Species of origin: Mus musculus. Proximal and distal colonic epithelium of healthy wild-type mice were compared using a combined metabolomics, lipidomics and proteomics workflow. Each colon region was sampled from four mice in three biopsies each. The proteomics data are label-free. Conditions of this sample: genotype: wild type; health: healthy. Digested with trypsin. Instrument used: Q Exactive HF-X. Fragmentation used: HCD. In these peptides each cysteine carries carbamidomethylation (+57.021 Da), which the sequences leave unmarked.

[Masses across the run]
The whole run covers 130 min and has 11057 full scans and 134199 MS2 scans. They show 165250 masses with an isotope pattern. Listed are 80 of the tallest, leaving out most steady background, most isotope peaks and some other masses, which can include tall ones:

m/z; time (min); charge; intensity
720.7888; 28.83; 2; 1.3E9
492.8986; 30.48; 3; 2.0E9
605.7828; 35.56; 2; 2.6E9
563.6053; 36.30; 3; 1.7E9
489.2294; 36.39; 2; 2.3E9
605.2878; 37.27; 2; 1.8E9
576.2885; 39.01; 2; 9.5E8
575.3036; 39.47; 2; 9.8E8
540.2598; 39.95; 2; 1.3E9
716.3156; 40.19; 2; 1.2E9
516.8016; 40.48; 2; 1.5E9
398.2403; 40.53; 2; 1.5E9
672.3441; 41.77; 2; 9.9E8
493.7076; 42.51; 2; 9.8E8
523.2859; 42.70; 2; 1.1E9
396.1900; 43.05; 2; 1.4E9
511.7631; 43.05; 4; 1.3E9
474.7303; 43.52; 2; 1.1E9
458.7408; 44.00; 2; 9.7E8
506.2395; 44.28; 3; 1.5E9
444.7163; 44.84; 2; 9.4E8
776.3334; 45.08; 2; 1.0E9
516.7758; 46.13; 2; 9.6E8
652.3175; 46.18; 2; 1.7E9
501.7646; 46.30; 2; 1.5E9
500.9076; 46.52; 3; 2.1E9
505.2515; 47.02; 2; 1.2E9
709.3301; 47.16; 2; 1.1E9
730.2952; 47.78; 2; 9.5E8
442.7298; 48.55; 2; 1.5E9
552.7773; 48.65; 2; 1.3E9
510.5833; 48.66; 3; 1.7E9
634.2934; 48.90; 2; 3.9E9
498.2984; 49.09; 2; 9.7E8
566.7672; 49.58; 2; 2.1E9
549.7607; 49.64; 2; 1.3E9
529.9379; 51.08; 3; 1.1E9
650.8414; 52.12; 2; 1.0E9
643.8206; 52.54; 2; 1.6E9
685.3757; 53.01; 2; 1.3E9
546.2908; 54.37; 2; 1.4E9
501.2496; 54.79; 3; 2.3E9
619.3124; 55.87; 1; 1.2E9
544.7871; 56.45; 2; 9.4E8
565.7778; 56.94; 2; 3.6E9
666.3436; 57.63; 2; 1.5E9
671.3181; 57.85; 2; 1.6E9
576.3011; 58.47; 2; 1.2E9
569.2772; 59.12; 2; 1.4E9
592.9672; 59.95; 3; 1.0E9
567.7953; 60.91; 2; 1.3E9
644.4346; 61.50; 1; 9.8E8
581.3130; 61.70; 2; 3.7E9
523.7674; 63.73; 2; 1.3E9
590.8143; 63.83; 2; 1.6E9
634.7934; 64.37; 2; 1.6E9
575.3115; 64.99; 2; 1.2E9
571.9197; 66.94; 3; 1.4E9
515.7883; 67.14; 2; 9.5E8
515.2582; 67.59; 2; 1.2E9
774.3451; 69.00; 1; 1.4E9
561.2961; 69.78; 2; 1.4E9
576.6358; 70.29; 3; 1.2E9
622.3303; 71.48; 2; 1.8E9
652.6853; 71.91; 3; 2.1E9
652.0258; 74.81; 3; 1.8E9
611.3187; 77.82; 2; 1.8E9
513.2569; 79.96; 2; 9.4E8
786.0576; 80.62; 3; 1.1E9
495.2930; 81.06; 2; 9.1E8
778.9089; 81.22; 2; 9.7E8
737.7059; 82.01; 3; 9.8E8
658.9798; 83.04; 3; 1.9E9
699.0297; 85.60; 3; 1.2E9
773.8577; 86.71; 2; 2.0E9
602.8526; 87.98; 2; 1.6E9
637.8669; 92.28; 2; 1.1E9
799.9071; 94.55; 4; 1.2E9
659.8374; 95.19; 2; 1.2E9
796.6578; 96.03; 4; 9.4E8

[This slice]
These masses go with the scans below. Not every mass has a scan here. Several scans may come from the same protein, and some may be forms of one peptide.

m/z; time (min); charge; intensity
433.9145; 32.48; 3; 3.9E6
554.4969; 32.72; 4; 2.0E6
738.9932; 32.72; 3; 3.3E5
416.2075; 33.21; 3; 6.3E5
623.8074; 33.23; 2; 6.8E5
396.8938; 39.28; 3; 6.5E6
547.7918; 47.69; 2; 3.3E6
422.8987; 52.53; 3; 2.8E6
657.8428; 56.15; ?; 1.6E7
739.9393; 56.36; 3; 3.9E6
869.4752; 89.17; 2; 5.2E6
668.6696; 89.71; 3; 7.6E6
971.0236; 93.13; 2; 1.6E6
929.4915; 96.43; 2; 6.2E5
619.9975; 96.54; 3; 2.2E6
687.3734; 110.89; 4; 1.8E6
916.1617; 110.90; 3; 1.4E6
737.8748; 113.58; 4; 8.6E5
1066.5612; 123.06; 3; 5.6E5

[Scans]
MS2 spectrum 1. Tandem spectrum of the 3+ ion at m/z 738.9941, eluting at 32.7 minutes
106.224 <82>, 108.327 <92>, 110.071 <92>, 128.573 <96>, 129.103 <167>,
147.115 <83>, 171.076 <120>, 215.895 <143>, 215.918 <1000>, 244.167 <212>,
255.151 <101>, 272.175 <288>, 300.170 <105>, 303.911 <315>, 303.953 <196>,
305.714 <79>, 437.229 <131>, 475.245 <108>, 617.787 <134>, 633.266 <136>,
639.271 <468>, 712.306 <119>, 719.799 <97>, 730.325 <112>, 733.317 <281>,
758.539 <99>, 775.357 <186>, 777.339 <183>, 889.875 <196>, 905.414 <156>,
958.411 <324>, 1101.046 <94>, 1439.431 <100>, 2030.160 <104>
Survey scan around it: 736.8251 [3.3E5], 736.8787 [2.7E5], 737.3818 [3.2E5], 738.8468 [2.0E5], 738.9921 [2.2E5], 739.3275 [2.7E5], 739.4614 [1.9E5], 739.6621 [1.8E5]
Top candidate: WLHSGRGDDASEEGQN[Deamidated]GSSPK
Reliability: strong, 90%
Fragment ions: {"110.071": "immonium H", "129.103": "y1-H2O", "147.115": "y1", "244.167": "y2", "272.175": "a2", "300.170": "b2", "437.229": "b3", "475.245": "y5", "639.271": "y19 3+", "712.306": "b13-NH3 2+", "733.317": "p-NH3 3+", "775.357": "y8", "889.875": "y18 2+", "958.411": "y19 2+"}

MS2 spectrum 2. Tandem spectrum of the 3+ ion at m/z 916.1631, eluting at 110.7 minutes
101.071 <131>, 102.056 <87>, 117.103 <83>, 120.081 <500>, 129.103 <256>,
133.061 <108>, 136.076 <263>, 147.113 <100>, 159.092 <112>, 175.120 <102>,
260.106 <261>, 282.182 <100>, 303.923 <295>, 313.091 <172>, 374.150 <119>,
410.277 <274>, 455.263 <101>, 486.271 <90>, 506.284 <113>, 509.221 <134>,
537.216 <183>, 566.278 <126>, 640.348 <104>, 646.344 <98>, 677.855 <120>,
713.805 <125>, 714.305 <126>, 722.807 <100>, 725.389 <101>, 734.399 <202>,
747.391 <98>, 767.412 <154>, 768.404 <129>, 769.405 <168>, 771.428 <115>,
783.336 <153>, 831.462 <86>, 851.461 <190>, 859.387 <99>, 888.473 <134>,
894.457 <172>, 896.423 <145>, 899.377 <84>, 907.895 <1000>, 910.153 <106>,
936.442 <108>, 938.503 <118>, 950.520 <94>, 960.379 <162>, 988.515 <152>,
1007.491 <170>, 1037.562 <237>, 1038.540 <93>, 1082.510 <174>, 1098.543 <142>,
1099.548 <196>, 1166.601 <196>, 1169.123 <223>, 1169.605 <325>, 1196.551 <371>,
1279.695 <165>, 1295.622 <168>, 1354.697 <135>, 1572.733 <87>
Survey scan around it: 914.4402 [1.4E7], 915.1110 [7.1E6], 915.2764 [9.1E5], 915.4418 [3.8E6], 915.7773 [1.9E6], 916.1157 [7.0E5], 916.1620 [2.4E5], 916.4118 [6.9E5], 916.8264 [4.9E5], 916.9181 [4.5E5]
Top candidate: KPALPYTPGSDVAGIIESVGDKVSAFK
Reliability: strong, 90%
Fragment ions: {"102.056": "immonium E", "120.081": "immonium F", "129.103": "y1-H2O", "136.076": "immonium Y", "147.113": "y1", "282.182": "int(PAL)", "410.277": "b4", "640.348": "y12 2+", "677.855": "b14 2+", "725.389": "y14 2+", "734.399": "b15 2+", "771.428": "b7", "851.461": "y8", "910.153": "p-H2O 3+", "950.520": "y9", "988.515": "y20 2+", "1037.562": "y10", "1166.601": "y11", "1169.123": "y23 2+", "1279.695": "y12", "1354.697": "b14"}

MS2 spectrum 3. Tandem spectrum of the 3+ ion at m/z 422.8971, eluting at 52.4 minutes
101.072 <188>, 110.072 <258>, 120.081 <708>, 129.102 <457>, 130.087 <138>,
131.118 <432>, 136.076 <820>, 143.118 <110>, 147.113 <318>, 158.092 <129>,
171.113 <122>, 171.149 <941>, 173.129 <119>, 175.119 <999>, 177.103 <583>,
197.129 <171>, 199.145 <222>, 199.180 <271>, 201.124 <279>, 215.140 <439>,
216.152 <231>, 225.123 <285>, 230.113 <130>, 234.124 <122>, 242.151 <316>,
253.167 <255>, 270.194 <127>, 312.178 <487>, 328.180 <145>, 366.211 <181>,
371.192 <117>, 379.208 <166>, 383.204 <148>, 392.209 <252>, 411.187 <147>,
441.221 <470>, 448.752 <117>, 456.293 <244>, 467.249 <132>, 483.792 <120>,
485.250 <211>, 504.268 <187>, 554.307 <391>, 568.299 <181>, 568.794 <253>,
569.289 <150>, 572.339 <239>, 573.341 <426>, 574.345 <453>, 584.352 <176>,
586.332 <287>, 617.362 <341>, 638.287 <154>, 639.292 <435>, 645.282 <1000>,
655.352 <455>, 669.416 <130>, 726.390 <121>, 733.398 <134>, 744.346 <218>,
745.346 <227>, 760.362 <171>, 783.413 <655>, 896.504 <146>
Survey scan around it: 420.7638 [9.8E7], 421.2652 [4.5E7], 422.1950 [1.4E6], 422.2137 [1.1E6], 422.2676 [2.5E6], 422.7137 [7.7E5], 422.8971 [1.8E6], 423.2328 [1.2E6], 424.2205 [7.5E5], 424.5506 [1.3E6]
Top candidate: LQELGATLEHR
Reliability: very strong, 99%
Fragment ions: {"101.072": "immonium Q", "110.072": "immonium H", "158.092": "y1-NH3", "175.119": "y1", "225.123": "b2-NH3", "230.113": "int(GAT)", "242.151": "b2", "312.178": "y2", "328.180": "y5 2+", "371.192": "b3", "383.204": "y7-H2O 2+", "392.209": "y7 2+", "441.221": "y3", "448.752": "y8 2+", "467.249": "b4-NH3", "504.268": "y9-H2O 2+", "554.307": "y4", "568.299": "y10-H2O 2+", "568.794": "y10-NH3 2+", "655.352": "y5", "726.390": "y6", "783.413": "y7", "896.504": "y8"}

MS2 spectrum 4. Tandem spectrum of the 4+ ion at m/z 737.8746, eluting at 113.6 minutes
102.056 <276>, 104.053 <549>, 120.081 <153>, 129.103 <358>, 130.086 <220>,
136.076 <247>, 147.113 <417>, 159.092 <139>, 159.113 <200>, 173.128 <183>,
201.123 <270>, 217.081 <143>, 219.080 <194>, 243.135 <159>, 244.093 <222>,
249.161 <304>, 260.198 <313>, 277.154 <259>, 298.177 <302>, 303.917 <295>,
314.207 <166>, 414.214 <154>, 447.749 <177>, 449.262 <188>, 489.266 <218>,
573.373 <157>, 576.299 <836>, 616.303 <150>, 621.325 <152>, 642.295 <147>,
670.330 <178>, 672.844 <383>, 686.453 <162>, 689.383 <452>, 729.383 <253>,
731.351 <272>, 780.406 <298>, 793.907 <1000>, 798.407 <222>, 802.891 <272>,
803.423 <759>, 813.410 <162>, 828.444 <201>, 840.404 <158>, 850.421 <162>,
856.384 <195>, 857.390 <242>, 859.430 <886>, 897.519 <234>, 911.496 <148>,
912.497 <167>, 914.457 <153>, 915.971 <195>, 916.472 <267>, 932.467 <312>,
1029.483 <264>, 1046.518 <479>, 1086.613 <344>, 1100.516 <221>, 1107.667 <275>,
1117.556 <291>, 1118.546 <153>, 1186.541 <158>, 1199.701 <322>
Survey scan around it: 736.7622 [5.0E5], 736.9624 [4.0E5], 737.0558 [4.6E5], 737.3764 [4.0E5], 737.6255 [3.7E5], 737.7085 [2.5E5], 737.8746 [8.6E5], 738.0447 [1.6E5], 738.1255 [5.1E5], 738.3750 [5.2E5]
Top candidate: MSVGDKDKGVDVIIEMLANENLSNDLK selected as M+1
Reliability: strong, 90%
Fragment ions: {"102.056": "immonium E", "104.053": "immonium M", "129.103": "y1-H2O", "130.086": "y1-NH3", "147.113": "y1", "173.128": "int(LS-CO)", "201.123": "int(LS)", "219.080": "b2", "243.135": "int(IE)", "244.093": "int(NE)", "260.198": "y2", "489.266": "y4", "576.299": "y5", "616.303": "b12 2+", "672.844": "b13 2+", "689.383": "y6", "729.383": "b14 2+", "793.907": "b15 2+", "803.423": "y7", "850.421": "b16-H2O 2+", "859.430": "b16 2+", "914.457": "y8-H2O", "915.971": "b17 2+", "916.472": "b17 2+ 13C", "932.467": "y8", "1029.483": "y9-NH3", "1046.518": "y9", "1100.516": "y10-NH3", "1117.556": "y10"}

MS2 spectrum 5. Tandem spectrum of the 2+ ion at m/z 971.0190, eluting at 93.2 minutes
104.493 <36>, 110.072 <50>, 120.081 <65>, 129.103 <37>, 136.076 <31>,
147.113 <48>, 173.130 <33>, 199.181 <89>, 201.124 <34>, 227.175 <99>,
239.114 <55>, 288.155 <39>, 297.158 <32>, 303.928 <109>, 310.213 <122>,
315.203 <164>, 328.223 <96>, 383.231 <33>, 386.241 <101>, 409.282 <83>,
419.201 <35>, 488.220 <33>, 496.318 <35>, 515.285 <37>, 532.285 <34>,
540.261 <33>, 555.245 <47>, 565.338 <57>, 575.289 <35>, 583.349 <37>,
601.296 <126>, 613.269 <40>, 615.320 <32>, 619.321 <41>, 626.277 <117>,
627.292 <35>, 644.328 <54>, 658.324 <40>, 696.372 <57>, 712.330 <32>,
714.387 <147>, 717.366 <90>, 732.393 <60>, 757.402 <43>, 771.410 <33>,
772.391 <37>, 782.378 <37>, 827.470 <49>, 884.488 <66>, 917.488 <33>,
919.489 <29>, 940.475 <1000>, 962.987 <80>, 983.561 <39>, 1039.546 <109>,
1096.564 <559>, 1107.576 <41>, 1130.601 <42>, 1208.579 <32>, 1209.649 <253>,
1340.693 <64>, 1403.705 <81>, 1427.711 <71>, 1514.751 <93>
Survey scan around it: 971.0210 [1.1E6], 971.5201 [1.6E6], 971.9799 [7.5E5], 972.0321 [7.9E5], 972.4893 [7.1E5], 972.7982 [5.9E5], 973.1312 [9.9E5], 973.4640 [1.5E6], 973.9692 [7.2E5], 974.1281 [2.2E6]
Top candidate: IITVSSMLGVPAQEEAPAK
Reliability: very strong, 99%
Fragment ions: {"129.103": "y1-H2O", "147.113": "y1", "199.181": "a2", "201.124": "y2-NH3", "227.175": "b2", "288.155": "int(TVS)", "297.158": "int(PAQ)", "310.213": "b3-H2O", "315.203": "y3", "328.223": "b3", "386.241": "y4", "409.282": "b4-H2O", "496.318": "b5-H2O", "515.285": "y5", "555.245": "int(PAQEE)", "583.349": "b6-H2O", "626.277": "int(PAQEEA)", "627.292": "y6-NH3", "644.328": "y6", "714.387": "b7-H2O", "732.393": "b7", "772.391": "y7", "827.470": "b8-H2O", "884.488": "b9-H2O", "940.475": "y9", "983.561": "b10-H2O", "1039.546": "y10", "1096.564": "y11", "1209.649": "y12", "1340.693": "y13", "1427.711": "y14", "1514.751": "y15"}
Further peaks fit a co-eluting peptide: HTAMVSWGGVSIPNSPFR [z=2] - b2 239.114, b5 540.261, y6 717.366, y8 917.488, y11 1130.601, y13 1403.705

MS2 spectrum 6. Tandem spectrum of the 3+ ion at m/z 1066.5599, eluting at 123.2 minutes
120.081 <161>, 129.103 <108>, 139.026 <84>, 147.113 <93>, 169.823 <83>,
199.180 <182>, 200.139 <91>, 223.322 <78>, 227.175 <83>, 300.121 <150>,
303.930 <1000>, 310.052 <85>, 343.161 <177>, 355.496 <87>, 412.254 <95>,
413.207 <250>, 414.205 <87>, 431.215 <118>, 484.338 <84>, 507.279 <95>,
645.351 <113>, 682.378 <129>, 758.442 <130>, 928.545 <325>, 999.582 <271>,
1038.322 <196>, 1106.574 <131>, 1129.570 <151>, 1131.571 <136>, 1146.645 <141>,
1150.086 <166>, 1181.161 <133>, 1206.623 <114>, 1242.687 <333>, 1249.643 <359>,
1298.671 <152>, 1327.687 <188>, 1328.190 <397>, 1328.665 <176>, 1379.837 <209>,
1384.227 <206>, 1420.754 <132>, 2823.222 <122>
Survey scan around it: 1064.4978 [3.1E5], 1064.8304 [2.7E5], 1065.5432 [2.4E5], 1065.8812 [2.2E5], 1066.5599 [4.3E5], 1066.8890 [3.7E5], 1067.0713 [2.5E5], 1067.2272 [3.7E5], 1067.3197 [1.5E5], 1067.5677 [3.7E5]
Top candidate: ETSIIGVSLSSSTKEEFQQFAGLLQAGIEK
Reliability: strong, 90%
Fragment ions: {"120.081": "immonium F", "129.103": "y1-H2O", "147.113": "y1", "300.121": "b3-H2O", "412.254": "int(GLLQ)", "413.207": "b4-H2O", "431.215": "b4", "645.351": "y6", "682.378": "b7-H2O", "758.442": "y7", "928.545": "y9", "999.582": "y10", "1146.645": "y11", "1249.643": "y23 2+", "1327.687": "y25 2+", "1328.190": "y25 2+ 13C", "1384.227": "y26 2+"}

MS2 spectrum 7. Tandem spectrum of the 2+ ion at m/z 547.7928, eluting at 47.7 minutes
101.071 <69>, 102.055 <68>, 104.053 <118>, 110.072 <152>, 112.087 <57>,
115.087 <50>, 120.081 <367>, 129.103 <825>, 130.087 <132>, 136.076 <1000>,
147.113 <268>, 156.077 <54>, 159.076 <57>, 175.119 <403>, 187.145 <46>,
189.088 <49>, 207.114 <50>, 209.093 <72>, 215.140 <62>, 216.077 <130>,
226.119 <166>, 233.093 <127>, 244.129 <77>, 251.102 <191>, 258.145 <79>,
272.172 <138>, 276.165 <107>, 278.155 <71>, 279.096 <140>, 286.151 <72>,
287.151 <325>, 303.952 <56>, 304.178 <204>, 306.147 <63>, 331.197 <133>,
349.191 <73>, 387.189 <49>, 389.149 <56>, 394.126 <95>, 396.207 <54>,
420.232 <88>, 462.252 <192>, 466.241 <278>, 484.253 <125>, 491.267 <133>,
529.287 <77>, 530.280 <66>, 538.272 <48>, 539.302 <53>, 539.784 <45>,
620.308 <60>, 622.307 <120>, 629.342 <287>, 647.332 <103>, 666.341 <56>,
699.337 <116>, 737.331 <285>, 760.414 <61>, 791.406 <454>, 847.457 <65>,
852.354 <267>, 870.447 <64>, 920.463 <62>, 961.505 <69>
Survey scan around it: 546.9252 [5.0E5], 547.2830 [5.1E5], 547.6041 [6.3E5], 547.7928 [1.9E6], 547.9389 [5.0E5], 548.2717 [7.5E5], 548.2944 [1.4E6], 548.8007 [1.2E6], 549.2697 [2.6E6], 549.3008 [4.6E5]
Top candidate: FRPLDYQR
Reliability: moderate, 80%
Fragment ions: {"101.071": "immonium Q", "112.087": "immonium R-NH3", "120.081": "immonium F", "136.076": "immonium Y", "175.119": "y1", "286.151": "y2-NH3", "287.151": "b2-NH3", "304.178": "b2", "396.207": "y6 2+", "466.241": "y3", "629.342": "b5", "791.406": "y6", "920.463": "b7"}

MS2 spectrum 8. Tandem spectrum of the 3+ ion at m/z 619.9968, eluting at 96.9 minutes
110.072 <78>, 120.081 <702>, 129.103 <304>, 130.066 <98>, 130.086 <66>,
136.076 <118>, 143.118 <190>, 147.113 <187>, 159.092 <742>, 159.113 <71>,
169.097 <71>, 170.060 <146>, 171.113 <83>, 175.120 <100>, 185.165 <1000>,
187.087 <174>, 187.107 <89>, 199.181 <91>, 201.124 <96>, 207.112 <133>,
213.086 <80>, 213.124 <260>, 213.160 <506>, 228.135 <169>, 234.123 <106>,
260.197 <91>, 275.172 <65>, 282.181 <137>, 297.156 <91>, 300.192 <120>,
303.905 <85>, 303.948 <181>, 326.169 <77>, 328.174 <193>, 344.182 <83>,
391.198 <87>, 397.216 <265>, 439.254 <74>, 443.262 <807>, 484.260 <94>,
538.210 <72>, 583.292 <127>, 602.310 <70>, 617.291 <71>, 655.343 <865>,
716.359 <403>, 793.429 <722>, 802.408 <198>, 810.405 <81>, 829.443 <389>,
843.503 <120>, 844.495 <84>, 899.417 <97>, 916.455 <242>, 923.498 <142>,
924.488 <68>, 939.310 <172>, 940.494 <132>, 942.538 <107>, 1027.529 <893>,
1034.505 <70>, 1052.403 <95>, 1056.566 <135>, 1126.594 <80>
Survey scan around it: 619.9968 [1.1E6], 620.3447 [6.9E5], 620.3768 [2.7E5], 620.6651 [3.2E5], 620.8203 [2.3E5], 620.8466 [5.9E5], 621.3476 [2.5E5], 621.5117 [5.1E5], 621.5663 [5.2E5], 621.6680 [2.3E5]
Top candidate: DKFPEVIINFPDPAQK
Reliability: very strong, 99%
Fragment ions: {"120.081": "immonium F", "129.103": "y1-H2O", "130.086": "y1-NH3", "147.113": "y1", "275.172": "y2", "297.156": "int(PAQ)", "326.169": "int(PEV)", "328.174": "y6 2+", "391.198": "b3", "439.254": "int(PEVI)", "443.262": "y4", "617.291": "b5", "655.343": "y6", "716.359": "b6", "802.408": "y7", "829.443": "b7", "899.417": "y8-NH3", "916.455": "y8", "942.538": "b8", "1056.566": "b9"}
Further peaks fit a co-eluting peptide: LVSFPICIYK [z=2] - b2 213.160, b3 300.192, y4 583.292, y6 793.429, y7 940.494, y8 1027.529, y9 1126.594

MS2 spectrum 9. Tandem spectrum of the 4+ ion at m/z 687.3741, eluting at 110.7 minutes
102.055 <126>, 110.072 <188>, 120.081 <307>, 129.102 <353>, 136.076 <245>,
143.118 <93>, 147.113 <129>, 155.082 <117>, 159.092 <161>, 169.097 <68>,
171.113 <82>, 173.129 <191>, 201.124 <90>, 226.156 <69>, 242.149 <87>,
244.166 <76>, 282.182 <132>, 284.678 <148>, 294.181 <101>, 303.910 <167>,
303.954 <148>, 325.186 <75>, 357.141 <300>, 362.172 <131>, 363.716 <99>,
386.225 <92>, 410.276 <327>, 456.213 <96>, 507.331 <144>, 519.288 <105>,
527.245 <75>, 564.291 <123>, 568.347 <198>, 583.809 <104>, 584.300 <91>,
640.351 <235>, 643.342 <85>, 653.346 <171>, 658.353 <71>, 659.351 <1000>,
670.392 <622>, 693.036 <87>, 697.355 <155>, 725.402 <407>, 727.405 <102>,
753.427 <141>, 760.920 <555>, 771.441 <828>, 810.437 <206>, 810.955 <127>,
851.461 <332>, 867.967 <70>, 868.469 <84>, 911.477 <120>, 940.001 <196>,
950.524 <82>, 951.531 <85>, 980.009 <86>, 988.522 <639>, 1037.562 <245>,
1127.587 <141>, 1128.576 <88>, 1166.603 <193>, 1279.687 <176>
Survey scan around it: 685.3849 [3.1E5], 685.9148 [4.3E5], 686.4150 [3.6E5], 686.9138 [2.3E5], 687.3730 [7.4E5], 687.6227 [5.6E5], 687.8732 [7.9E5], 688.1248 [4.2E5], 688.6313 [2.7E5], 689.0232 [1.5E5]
Same neutral mass as scan 2, in a different charge state and at about the same time. The peaks in common include scan 2's y8, y9, y10, y11, y12, y12 2+, y14 2+ and y20 2+.
Top candidate: KPALPYTPGSDVAGIIESVGDKVSAFK
Reliability: very strong, 99%
Fragment ions: {"102.055": "immonium E", "120.081": "immonium F", "129.102": "y1-H2O", "136.076": "immonium Y", "143.118": "int(VA-CO)", "147.113": "y1", "155.082": "int(PG)", "169.097": "int(PA)", "171.113": "int(VA)", "226.156": "b2", "242.149": "int(AGI)", "282.182": "int(PAL)", "294.181": "y2", "357.141": "int(PGSD)", "362.172": "int(PYT)", "386.225": "b7 2+", "410.276": "b4", "456.213": "int(PGSDV)", "507.331": "b5", "519.288": "y10 2+", "527.245": "int(PGSDVA)", "564.291": "b11 2+", "583.809": "y11 2+", "640.351": "y12 2+", "643.342": "int(PALPYT)", "659.351": "y20 3+", "670.392": "b6", "693.036": "y21 3+", "725.402": "y14 2+", "753.427": "b7-H2O", "760.920": "y15 2+", "771.441": "b7", "851.461": "y8", "867.967": "y17 2+", "868.469": "y17 2+ 13C", "911.477": "y18 2+", "940.001": "y19 2+", "950.524": "y9", "951.531": "y9 13C", "980.009": "y20-NH3 2+", "988.522": "y20 2+", "1037.562": "y10", "1127.587": "b11", "1166.603": "y11", "1279.687": "y12"}

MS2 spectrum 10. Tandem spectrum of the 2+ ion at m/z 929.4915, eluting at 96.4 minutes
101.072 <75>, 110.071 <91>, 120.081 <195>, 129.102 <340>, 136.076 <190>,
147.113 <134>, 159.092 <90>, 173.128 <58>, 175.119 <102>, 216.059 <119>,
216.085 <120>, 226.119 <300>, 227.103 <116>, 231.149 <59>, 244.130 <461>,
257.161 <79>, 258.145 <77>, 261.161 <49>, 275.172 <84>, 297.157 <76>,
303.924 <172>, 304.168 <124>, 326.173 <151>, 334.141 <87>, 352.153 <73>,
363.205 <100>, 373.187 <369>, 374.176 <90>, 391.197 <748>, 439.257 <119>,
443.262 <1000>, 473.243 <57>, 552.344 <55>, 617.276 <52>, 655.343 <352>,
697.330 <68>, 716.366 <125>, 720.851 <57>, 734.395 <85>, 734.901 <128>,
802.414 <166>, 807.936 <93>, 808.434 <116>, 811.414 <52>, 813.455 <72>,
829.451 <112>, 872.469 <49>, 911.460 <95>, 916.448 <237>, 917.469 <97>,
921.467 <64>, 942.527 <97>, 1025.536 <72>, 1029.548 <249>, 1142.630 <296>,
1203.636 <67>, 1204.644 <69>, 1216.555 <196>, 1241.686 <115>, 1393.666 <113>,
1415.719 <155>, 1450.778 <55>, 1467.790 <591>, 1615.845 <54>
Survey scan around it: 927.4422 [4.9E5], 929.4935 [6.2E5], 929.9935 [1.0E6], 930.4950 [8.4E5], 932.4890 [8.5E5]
Same neutral mass as scan 8, at another charge and at about the same time. Recurring here: that scan's b7, b8, y1, y2, y4, y6, y7 and y8.
Top candidate: DKFPEVIINFPDPAQK
Reliability: very strong, 99%
Fragment ions: {"101.072": "immonium Q", "120.081": "immonium F", "129.102": "y1-H2O", "147.113": "y1", "226.119": "b2-H2O", "227.103": "b2-NH3", "244.130": "b2", "257.161": "y2-H2O", "258.145": "y2-NH3", "275.172": "y2", "297.157": "int(PAQ)", "326.173": "int(PEV)", "363.205": "a3", "373.187": "b3-H2O", "374.176": "b3-NH3", "391.197": "b3", "439.257": "int(PEVI)", "443.262": "y4", "473.243": "int(FPEV)", "552.344": "int(PEVII)", "655.343": "y6", "716.366": "b6", "734.395": "y13 2+", "734.901": "y13 2+ 13C", "802.414": "y7", "807.936": "y14 2+", "808.434": "y14 2+ 13C", "829.451": "b7", "916.448": "y8", "942.527": "b8", "1029.548": "y9", "1142.630": "y10", "1203.636": "b10", "1204.644": "b10 13C", "1241.686": "y11", "1415.719": "b12", "1450.778": "y13-NH3", "1467.790": "y13"}

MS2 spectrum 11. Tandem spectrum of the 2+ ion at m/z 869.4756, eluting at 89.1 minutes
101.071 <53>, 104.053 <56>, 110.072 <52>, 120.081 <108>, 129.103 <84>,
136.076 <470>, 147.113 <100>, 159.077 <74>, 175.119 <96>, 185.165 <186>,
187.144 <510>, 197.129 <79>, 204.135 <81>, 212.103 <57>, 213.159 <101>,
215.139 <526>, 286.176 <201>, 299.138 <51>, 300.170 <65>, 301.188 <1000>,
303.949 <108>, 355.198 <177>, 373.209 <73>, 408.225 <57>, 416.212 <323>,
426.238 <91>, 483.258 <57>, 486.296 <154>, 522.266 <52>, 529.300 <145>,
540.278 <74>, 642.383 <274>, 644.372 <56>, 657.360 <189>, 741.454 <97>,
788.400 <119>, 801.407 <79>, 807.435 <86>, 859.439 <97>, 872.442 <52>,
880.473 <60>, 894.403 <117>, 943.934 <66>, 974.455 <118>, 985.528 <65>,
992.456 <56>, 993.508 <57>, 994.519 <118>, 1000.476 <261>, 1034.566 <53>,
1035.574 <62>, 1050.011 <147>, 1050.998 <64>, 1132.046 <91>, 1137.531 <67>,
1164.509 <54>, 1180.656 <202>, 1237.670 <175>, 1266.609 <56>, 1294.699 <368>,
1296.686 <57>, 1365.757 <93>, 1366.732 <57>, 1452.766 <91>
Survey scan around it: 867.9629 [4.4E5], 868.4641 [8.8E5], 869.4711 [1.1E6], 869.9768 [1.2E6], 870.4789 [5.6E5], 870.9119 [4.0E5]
Top candidate: TLASAGGPDNLVLLDPGK
Reliability: very strong, 99%
Fragment ions: {"129.103": "y1-H2O", "147.113": "y1", "159.077": "int(AS)", "185.165": "int(LV-CO)", "187.144": "a2", "197.129": "b2-H2O", "204.135": "y2", "212.103": "int(GGP)", "213.159": "int(LV)", "215.139": "b2", "286.176": "b3", "301.188": "y3", "355.198": "b4-H2O", "373.209": "b4", "416.212": "y4", "426.238": "b5-H2O", "483.258": "b6-H2O", "529.300": "y5", "540.278": "b7-H2O", "642.383": "y6", "741.454": "y7", "1180.656": "y11", "1237.670": "y12", "1294.699": "y13", "1452.766": "y15"}

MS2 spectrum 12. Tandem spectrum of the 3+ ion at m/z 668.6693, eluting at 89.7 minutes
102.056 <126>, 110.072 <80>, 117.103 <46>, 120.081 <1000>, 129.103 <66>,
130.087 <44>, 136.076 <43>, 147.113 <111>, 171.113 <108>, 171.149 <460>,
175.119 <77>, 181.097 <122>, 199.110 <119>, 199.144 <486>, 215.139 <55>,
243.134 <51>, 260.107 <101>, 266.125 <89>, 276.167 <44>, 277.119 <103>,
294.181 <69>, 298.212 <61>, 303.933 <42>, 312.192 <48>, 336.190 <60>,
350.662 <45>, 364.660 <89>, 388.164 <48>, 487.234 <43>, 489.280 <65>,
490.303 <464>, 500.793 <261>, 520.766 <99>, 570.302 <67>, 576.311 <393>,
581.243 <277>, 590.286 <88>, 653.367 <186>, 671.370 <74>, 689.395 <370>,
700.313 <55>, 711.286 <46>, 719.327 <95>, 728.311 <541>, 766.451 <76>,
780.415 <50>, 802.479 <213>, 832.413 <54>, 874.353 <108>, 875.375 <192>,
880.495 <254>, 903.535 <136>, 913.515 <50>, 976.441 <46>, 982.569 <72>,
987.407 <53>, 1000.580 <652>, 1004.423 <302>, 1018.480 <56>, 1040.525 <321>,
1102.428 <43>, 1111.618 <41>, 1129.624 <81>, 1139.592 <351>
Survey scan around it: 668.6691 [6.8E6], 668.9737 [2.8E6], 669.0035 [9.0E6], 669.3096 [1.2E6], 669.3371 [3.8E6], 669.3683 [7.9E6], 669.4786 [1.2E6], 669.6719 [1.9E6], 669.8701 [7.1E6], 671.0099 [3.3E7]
Top candidate: HQSGGNFFEPTLLSNVTR
Reliability: very strong, 99%
Fragment ions: {"102.056": "immonium E", "110.072": "immonium H", "120.081": "immonium F", "171.113": "int(PT-CO)", "175.119": "y1", "181.097": "int(PT-H2O)", "199.110": "int(PT)", "215.139": "int(TL)", "266.125": "b2", "276.167": "y2", "277.119": "int(FE)", "294.181": "int(PTL-H2O)", "312.192": "int(PTL)", "364.660": "b7 2+", "489.280": "y4", "500.793": "y9 2+", "576.311": "y5", "581.243": "b6", "689.395": "y6", "700.313": "a7", "711.286": "b7-NH3", "728.311": "b7", "802.479": "y7", "875.375": "b8", "903.535": "y8", "982.569": "y9-H2O", "1000.580": "y9", "1004.423": "b9", "1111.618": "y10-H2O", "1129.624": "y10"}
Further peaks fit a co-eluting peptide: VVVCNLYPFVK [z=2] - y1 147.113, b2 199.144, b3 298.212, y4 490.303, y5 653.367, y6 766.451, y7 880.495, y8 1040.525, y9 1139.592

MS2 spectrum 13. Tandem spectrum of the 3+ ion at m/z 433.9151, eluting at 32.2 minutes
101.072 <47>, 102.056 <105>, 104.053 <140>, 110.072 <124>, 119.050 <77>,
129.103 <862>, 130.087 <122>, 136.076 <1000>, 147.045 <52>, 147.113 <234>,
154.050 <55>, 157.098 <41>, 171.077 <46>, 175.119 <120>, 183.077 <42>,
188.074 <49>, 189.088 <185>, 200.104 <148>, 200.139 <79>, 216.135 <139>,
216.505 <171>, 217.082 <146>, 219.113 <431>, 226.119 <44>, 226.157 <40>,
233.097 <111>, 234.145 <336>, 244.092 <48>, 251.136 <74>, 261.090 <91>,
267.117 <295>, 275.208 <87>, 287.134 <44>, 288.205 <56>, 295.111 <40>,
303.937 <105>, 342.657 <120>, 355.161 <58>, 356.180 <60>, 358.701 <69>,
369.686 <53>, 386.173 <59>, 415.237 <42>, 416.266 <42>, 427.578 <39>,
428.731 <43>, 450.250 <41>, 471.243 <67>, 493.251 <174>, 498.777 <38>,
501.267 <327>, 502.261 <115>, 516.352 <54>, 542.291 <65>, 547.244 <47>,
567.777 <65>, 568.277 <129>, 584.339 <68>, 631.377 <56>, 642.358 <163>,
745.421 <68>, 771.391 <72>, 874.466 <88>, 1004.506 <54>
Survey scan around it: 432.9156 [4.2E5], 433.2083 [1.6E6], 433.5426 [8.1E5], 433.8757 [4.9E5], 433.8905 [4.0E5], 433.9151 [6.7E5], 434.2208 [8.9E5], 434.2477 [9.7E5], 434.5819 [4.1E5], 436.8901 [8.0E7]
Top candidate: KNILDSKPAAN[Deamidated]K
Reliability: weak, 45%
Fragment ions: {"129.103": "y1-H2O", "130.087": "y1-NH3", "147.113": "y1", "226.119": "b2-NH3", "226.157": "b4-H2O 2+", "251.136": "y5 2+", "358.701": "y7 2+", "501.267": "y5", "584.339": "b5"}

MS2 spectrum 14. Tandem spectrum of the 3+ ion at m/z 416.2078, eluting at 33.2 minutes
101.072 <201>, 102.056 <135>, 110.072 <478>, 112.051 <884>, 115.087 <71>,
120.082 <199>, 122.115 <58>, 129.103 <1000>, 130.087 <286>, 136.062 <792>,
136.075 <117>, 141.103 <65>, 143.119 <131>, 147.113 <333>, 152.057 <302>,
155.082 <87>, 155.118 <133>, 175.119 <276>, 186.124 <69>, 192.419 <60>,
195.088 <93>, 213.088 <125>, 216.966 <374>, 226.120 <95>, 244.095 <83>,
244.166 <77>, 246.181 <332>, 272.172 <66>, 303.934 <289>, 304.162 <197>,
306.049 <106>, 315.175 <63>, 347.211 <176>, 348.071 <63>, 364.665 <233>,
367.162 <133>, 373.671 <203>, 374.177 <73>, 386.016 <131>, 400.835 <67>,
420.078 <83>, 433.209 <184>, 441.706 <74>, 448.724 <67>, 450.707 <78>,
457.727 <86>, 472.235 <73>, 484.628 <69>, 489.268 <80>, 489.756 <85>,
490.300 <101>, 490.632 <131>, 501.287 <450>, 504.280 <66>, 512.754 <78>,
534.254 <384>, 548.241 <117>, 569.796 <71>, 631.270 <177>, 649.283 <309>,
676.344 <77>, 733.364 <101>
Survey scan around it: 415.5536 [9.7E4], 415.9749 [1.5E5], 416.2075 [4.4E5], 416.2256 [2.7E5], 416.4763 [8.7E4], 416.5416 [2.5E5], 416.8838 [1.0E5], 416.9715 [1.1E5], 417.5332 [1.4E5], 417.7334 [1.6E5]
Top candidate: KFAPGPDTEER
Reliability: very strong, 99%
Fragment ions: {"102.056": "immonium E", "120.082": "immonium F", "175.119": "y1", "226.120": "int(APG)", "304.162": "y2", "347.211": "b3", "364.665": "y6-H2O 2+", "367.162": "int(PGPD)", "373.671": "y6 2+", "433.209": "y3", "441.706": "y8-H2O 2+", "450.707": "y8 2+", "472.235": "b9 2+", "501.287": "b5", "534.254": "y4", "631.270": "y5-H2O", "649.283": "y5"}

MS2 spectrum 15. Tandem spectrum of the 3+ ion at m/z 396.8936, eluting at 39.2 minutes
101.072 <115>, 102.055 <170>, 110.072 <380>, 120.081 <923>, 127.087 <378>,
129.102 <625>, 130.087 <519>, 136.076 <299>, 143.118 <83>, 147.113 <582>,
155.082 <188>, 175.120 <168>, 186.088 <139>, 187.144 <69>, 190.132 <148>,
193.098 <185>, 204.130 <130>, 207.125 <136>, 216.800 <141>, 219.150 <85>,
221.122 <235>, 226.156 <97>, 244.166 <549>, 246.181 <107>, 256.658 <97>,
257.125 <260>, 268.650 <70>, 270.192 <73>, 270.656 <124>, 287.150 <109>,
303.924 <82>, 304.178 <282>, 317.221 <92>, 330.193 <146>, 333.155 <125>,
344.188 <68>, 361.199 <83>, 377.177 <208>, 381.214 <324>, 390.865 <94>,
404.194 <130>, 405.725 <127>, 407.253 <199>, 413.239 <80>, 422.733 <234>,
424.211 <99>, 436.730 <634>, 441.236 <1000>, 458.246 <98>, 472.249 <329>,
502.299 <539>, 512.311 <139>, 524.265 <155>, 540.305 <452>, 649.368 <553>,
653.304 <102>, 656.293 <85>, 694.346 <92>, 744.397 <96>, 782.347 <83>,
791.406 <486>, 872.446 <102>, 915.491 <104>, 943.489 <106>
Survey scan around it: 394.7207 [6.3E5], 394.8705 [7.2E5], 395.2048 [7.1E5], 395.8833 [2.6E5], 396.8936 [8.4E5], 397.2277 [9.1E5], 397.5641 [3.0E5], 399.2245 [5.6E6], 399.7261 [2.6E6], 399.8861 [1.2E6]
Top candidate: FRHVFGQAVK
Reliability: very strong, 99%
Fragment ions: {"101.072": "immonium Q", "110.072": "immonium H", "120.081": "immonium F", "129.102": "y1-H2O", "130.087": "y1-NH3", "147.113": "y1", "186.088": "int(GQ)", "221.122": "b3 2+", "246.181": "y2", "257.125": "int(GQA)", "270.656": "b4 2+", "287.150": "b2-NH3", "304.178": "b2", "317.221": "y3", "333.155": "int(FGQ)", "344.188": "b5 2+", "404.194": "int(FGQA)", "413.239": "a3", "424.211": "b3-NH3", "436.730": "b7 2+", "441.236": "b3", "472.249": "b8 2+", "502.299": "y5", "512.311": "a4", "540.305": "b4", "649.368": "y6", "744.397": "b6", "872.446": "b7", "915.491": "a8", "943.489": "b8"}

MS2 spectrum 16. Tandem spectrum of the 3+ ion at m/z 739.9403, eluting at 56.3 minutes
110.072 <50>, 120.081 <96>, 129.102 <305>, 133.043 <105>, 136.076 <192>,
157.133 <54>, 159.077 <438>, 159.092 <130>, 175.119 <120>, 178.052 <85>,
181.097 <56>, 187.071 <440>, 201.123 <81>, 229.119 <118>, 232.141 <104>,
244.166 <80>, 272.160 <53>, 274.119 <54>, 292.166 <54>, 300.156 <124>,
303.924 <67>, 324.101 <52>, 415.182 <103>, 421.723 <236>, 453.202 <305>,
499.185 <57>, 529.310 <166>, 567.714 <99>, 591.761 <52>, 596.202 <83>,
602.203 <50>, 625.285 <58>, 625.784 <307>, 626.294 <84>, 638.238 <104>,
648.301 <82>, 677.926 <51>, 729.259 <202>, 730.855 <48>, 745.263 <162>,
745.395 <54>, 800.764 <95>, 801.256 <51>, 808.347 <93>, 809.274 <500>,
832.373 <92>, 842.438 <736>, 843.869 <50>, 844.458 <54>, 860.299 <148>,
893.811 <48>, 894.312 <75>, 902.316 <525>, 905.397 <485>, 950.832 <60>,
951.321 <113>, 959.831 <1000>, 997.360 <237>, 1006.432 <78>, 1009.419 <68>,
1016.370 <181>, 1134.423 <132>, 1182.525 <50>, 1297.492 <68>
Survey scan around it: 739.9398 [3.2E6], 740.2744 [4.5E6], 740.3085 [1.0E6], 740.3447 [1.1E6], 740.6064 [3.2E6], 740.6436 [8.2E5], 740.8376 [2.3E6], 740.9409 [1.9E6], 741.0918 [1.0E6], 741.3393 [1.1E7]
Top candidate: DAIDWCCYHHDCCYSR
Reliability: very strong, 99%
Fragment ions: {"110.072": "immonium H", "133.043": "immonium C(cam)", "136.076": "immonium Y", "159.077": "a2", "159.092": "immonium W", "175.119": "y1", "187.071": "b2", "201.123": "int(ID-CO)", "229.119": "int(ID)", "272.160": "a3", "300.156": "b3", "324.101": "int(CY)", "415.182": "b4", "499.185": "y7 2+", "567.714": "y8 2+", "729.259": "y10 2+", "800.764": "y11-NH3 2+", "809.274": "y11 2+", "860.299": "y6", "893.811": "y12-NH3 2+", "894.312": "y12-NH3 2+ 13C", "902.316": "y12 2+", "950.832": "y13-H2O 2+", "951.321": "y13-NH3 2+", "959.831": "y13 2+", "997.360": "y7", "1016.370": "y14 2+", "1134.423": "y8", "1297.492": "y9"}

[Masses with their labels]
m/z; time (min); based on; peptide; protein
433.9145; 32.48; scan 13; KNILDSKPAAN[Deamidated]K (only a guess); Coro1c, if the peptide is right
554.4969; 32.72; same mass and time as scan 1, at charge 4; WLHSGRGDDASEEGQN[Deamidated]GSSPK; Add1
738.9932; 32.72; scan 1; WLHSGRGDDASEEGQN[Deamidated]GSSPK; Add1
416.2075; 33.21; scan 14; KFAPGPDTEER; Thtpa
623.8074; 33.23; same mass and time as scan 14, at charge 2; KFAPGPDTEER; Thtpa
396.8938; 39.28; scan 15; FRHVFGQAVK; Coro1c
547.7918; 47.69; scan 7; FRPLDYQR (uncertain); Thtpa, if the peptide is right
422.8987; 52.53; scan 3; LQELGATLEHR; Thtpa
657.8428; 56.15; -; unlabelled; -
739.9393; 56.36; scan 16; DAIDWCCYHHDCCYSR; Pla2g10
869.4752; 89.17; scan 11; TLASAGGPDNLVLLDPGK; Add1
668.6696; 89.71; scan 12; HQSGGNFFEPTLLSNVTR; Aldh5a1
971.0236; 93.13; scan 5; IITVSSMLGVPAQEEAPAK; Thtpa
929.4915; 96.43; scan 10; DKFPEVIINFPDPAQK; Hdlbp
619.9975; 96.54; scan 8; DKFPEVIINFPDPAQK; Hdlbp
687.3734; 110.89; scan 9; KPALPYTPGSDVAGIIESVGDKVSAFK; Cryz
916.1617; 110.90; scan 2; KPALPYTPGSDVAGIIESVGDKVSAFK; Cryz
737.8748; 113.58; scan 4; MSVGDKDKGVDVIIEMLANENLSNDLK selected as M+1; Cryz
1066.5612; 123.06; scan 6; ETSIIGVSLSSSTKEEFQQFAGLLQAGIEK; Cryz

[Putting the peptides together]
- Scans 1 and 11: 2 peptides of Alpha-adducin (Add1, Q9QYC0). These scans cover residues 331-348 and 447-467 of its 735 residues.
- Scans 2, 4, 6 and 9: 3 peptides of Quinone oxidoreductase (Cryz, P47199). These scans cover residues 62-88, 211-237 and 265-294 of its 331 residues.
- Scans 3, 5 and 14: 3 peptides of Thiamine-triphosphatase (Thtpa, Q8JZL3). These scans cover residues 11-32 and 175-193 of its 224 residues. Scan 7 may belong here too.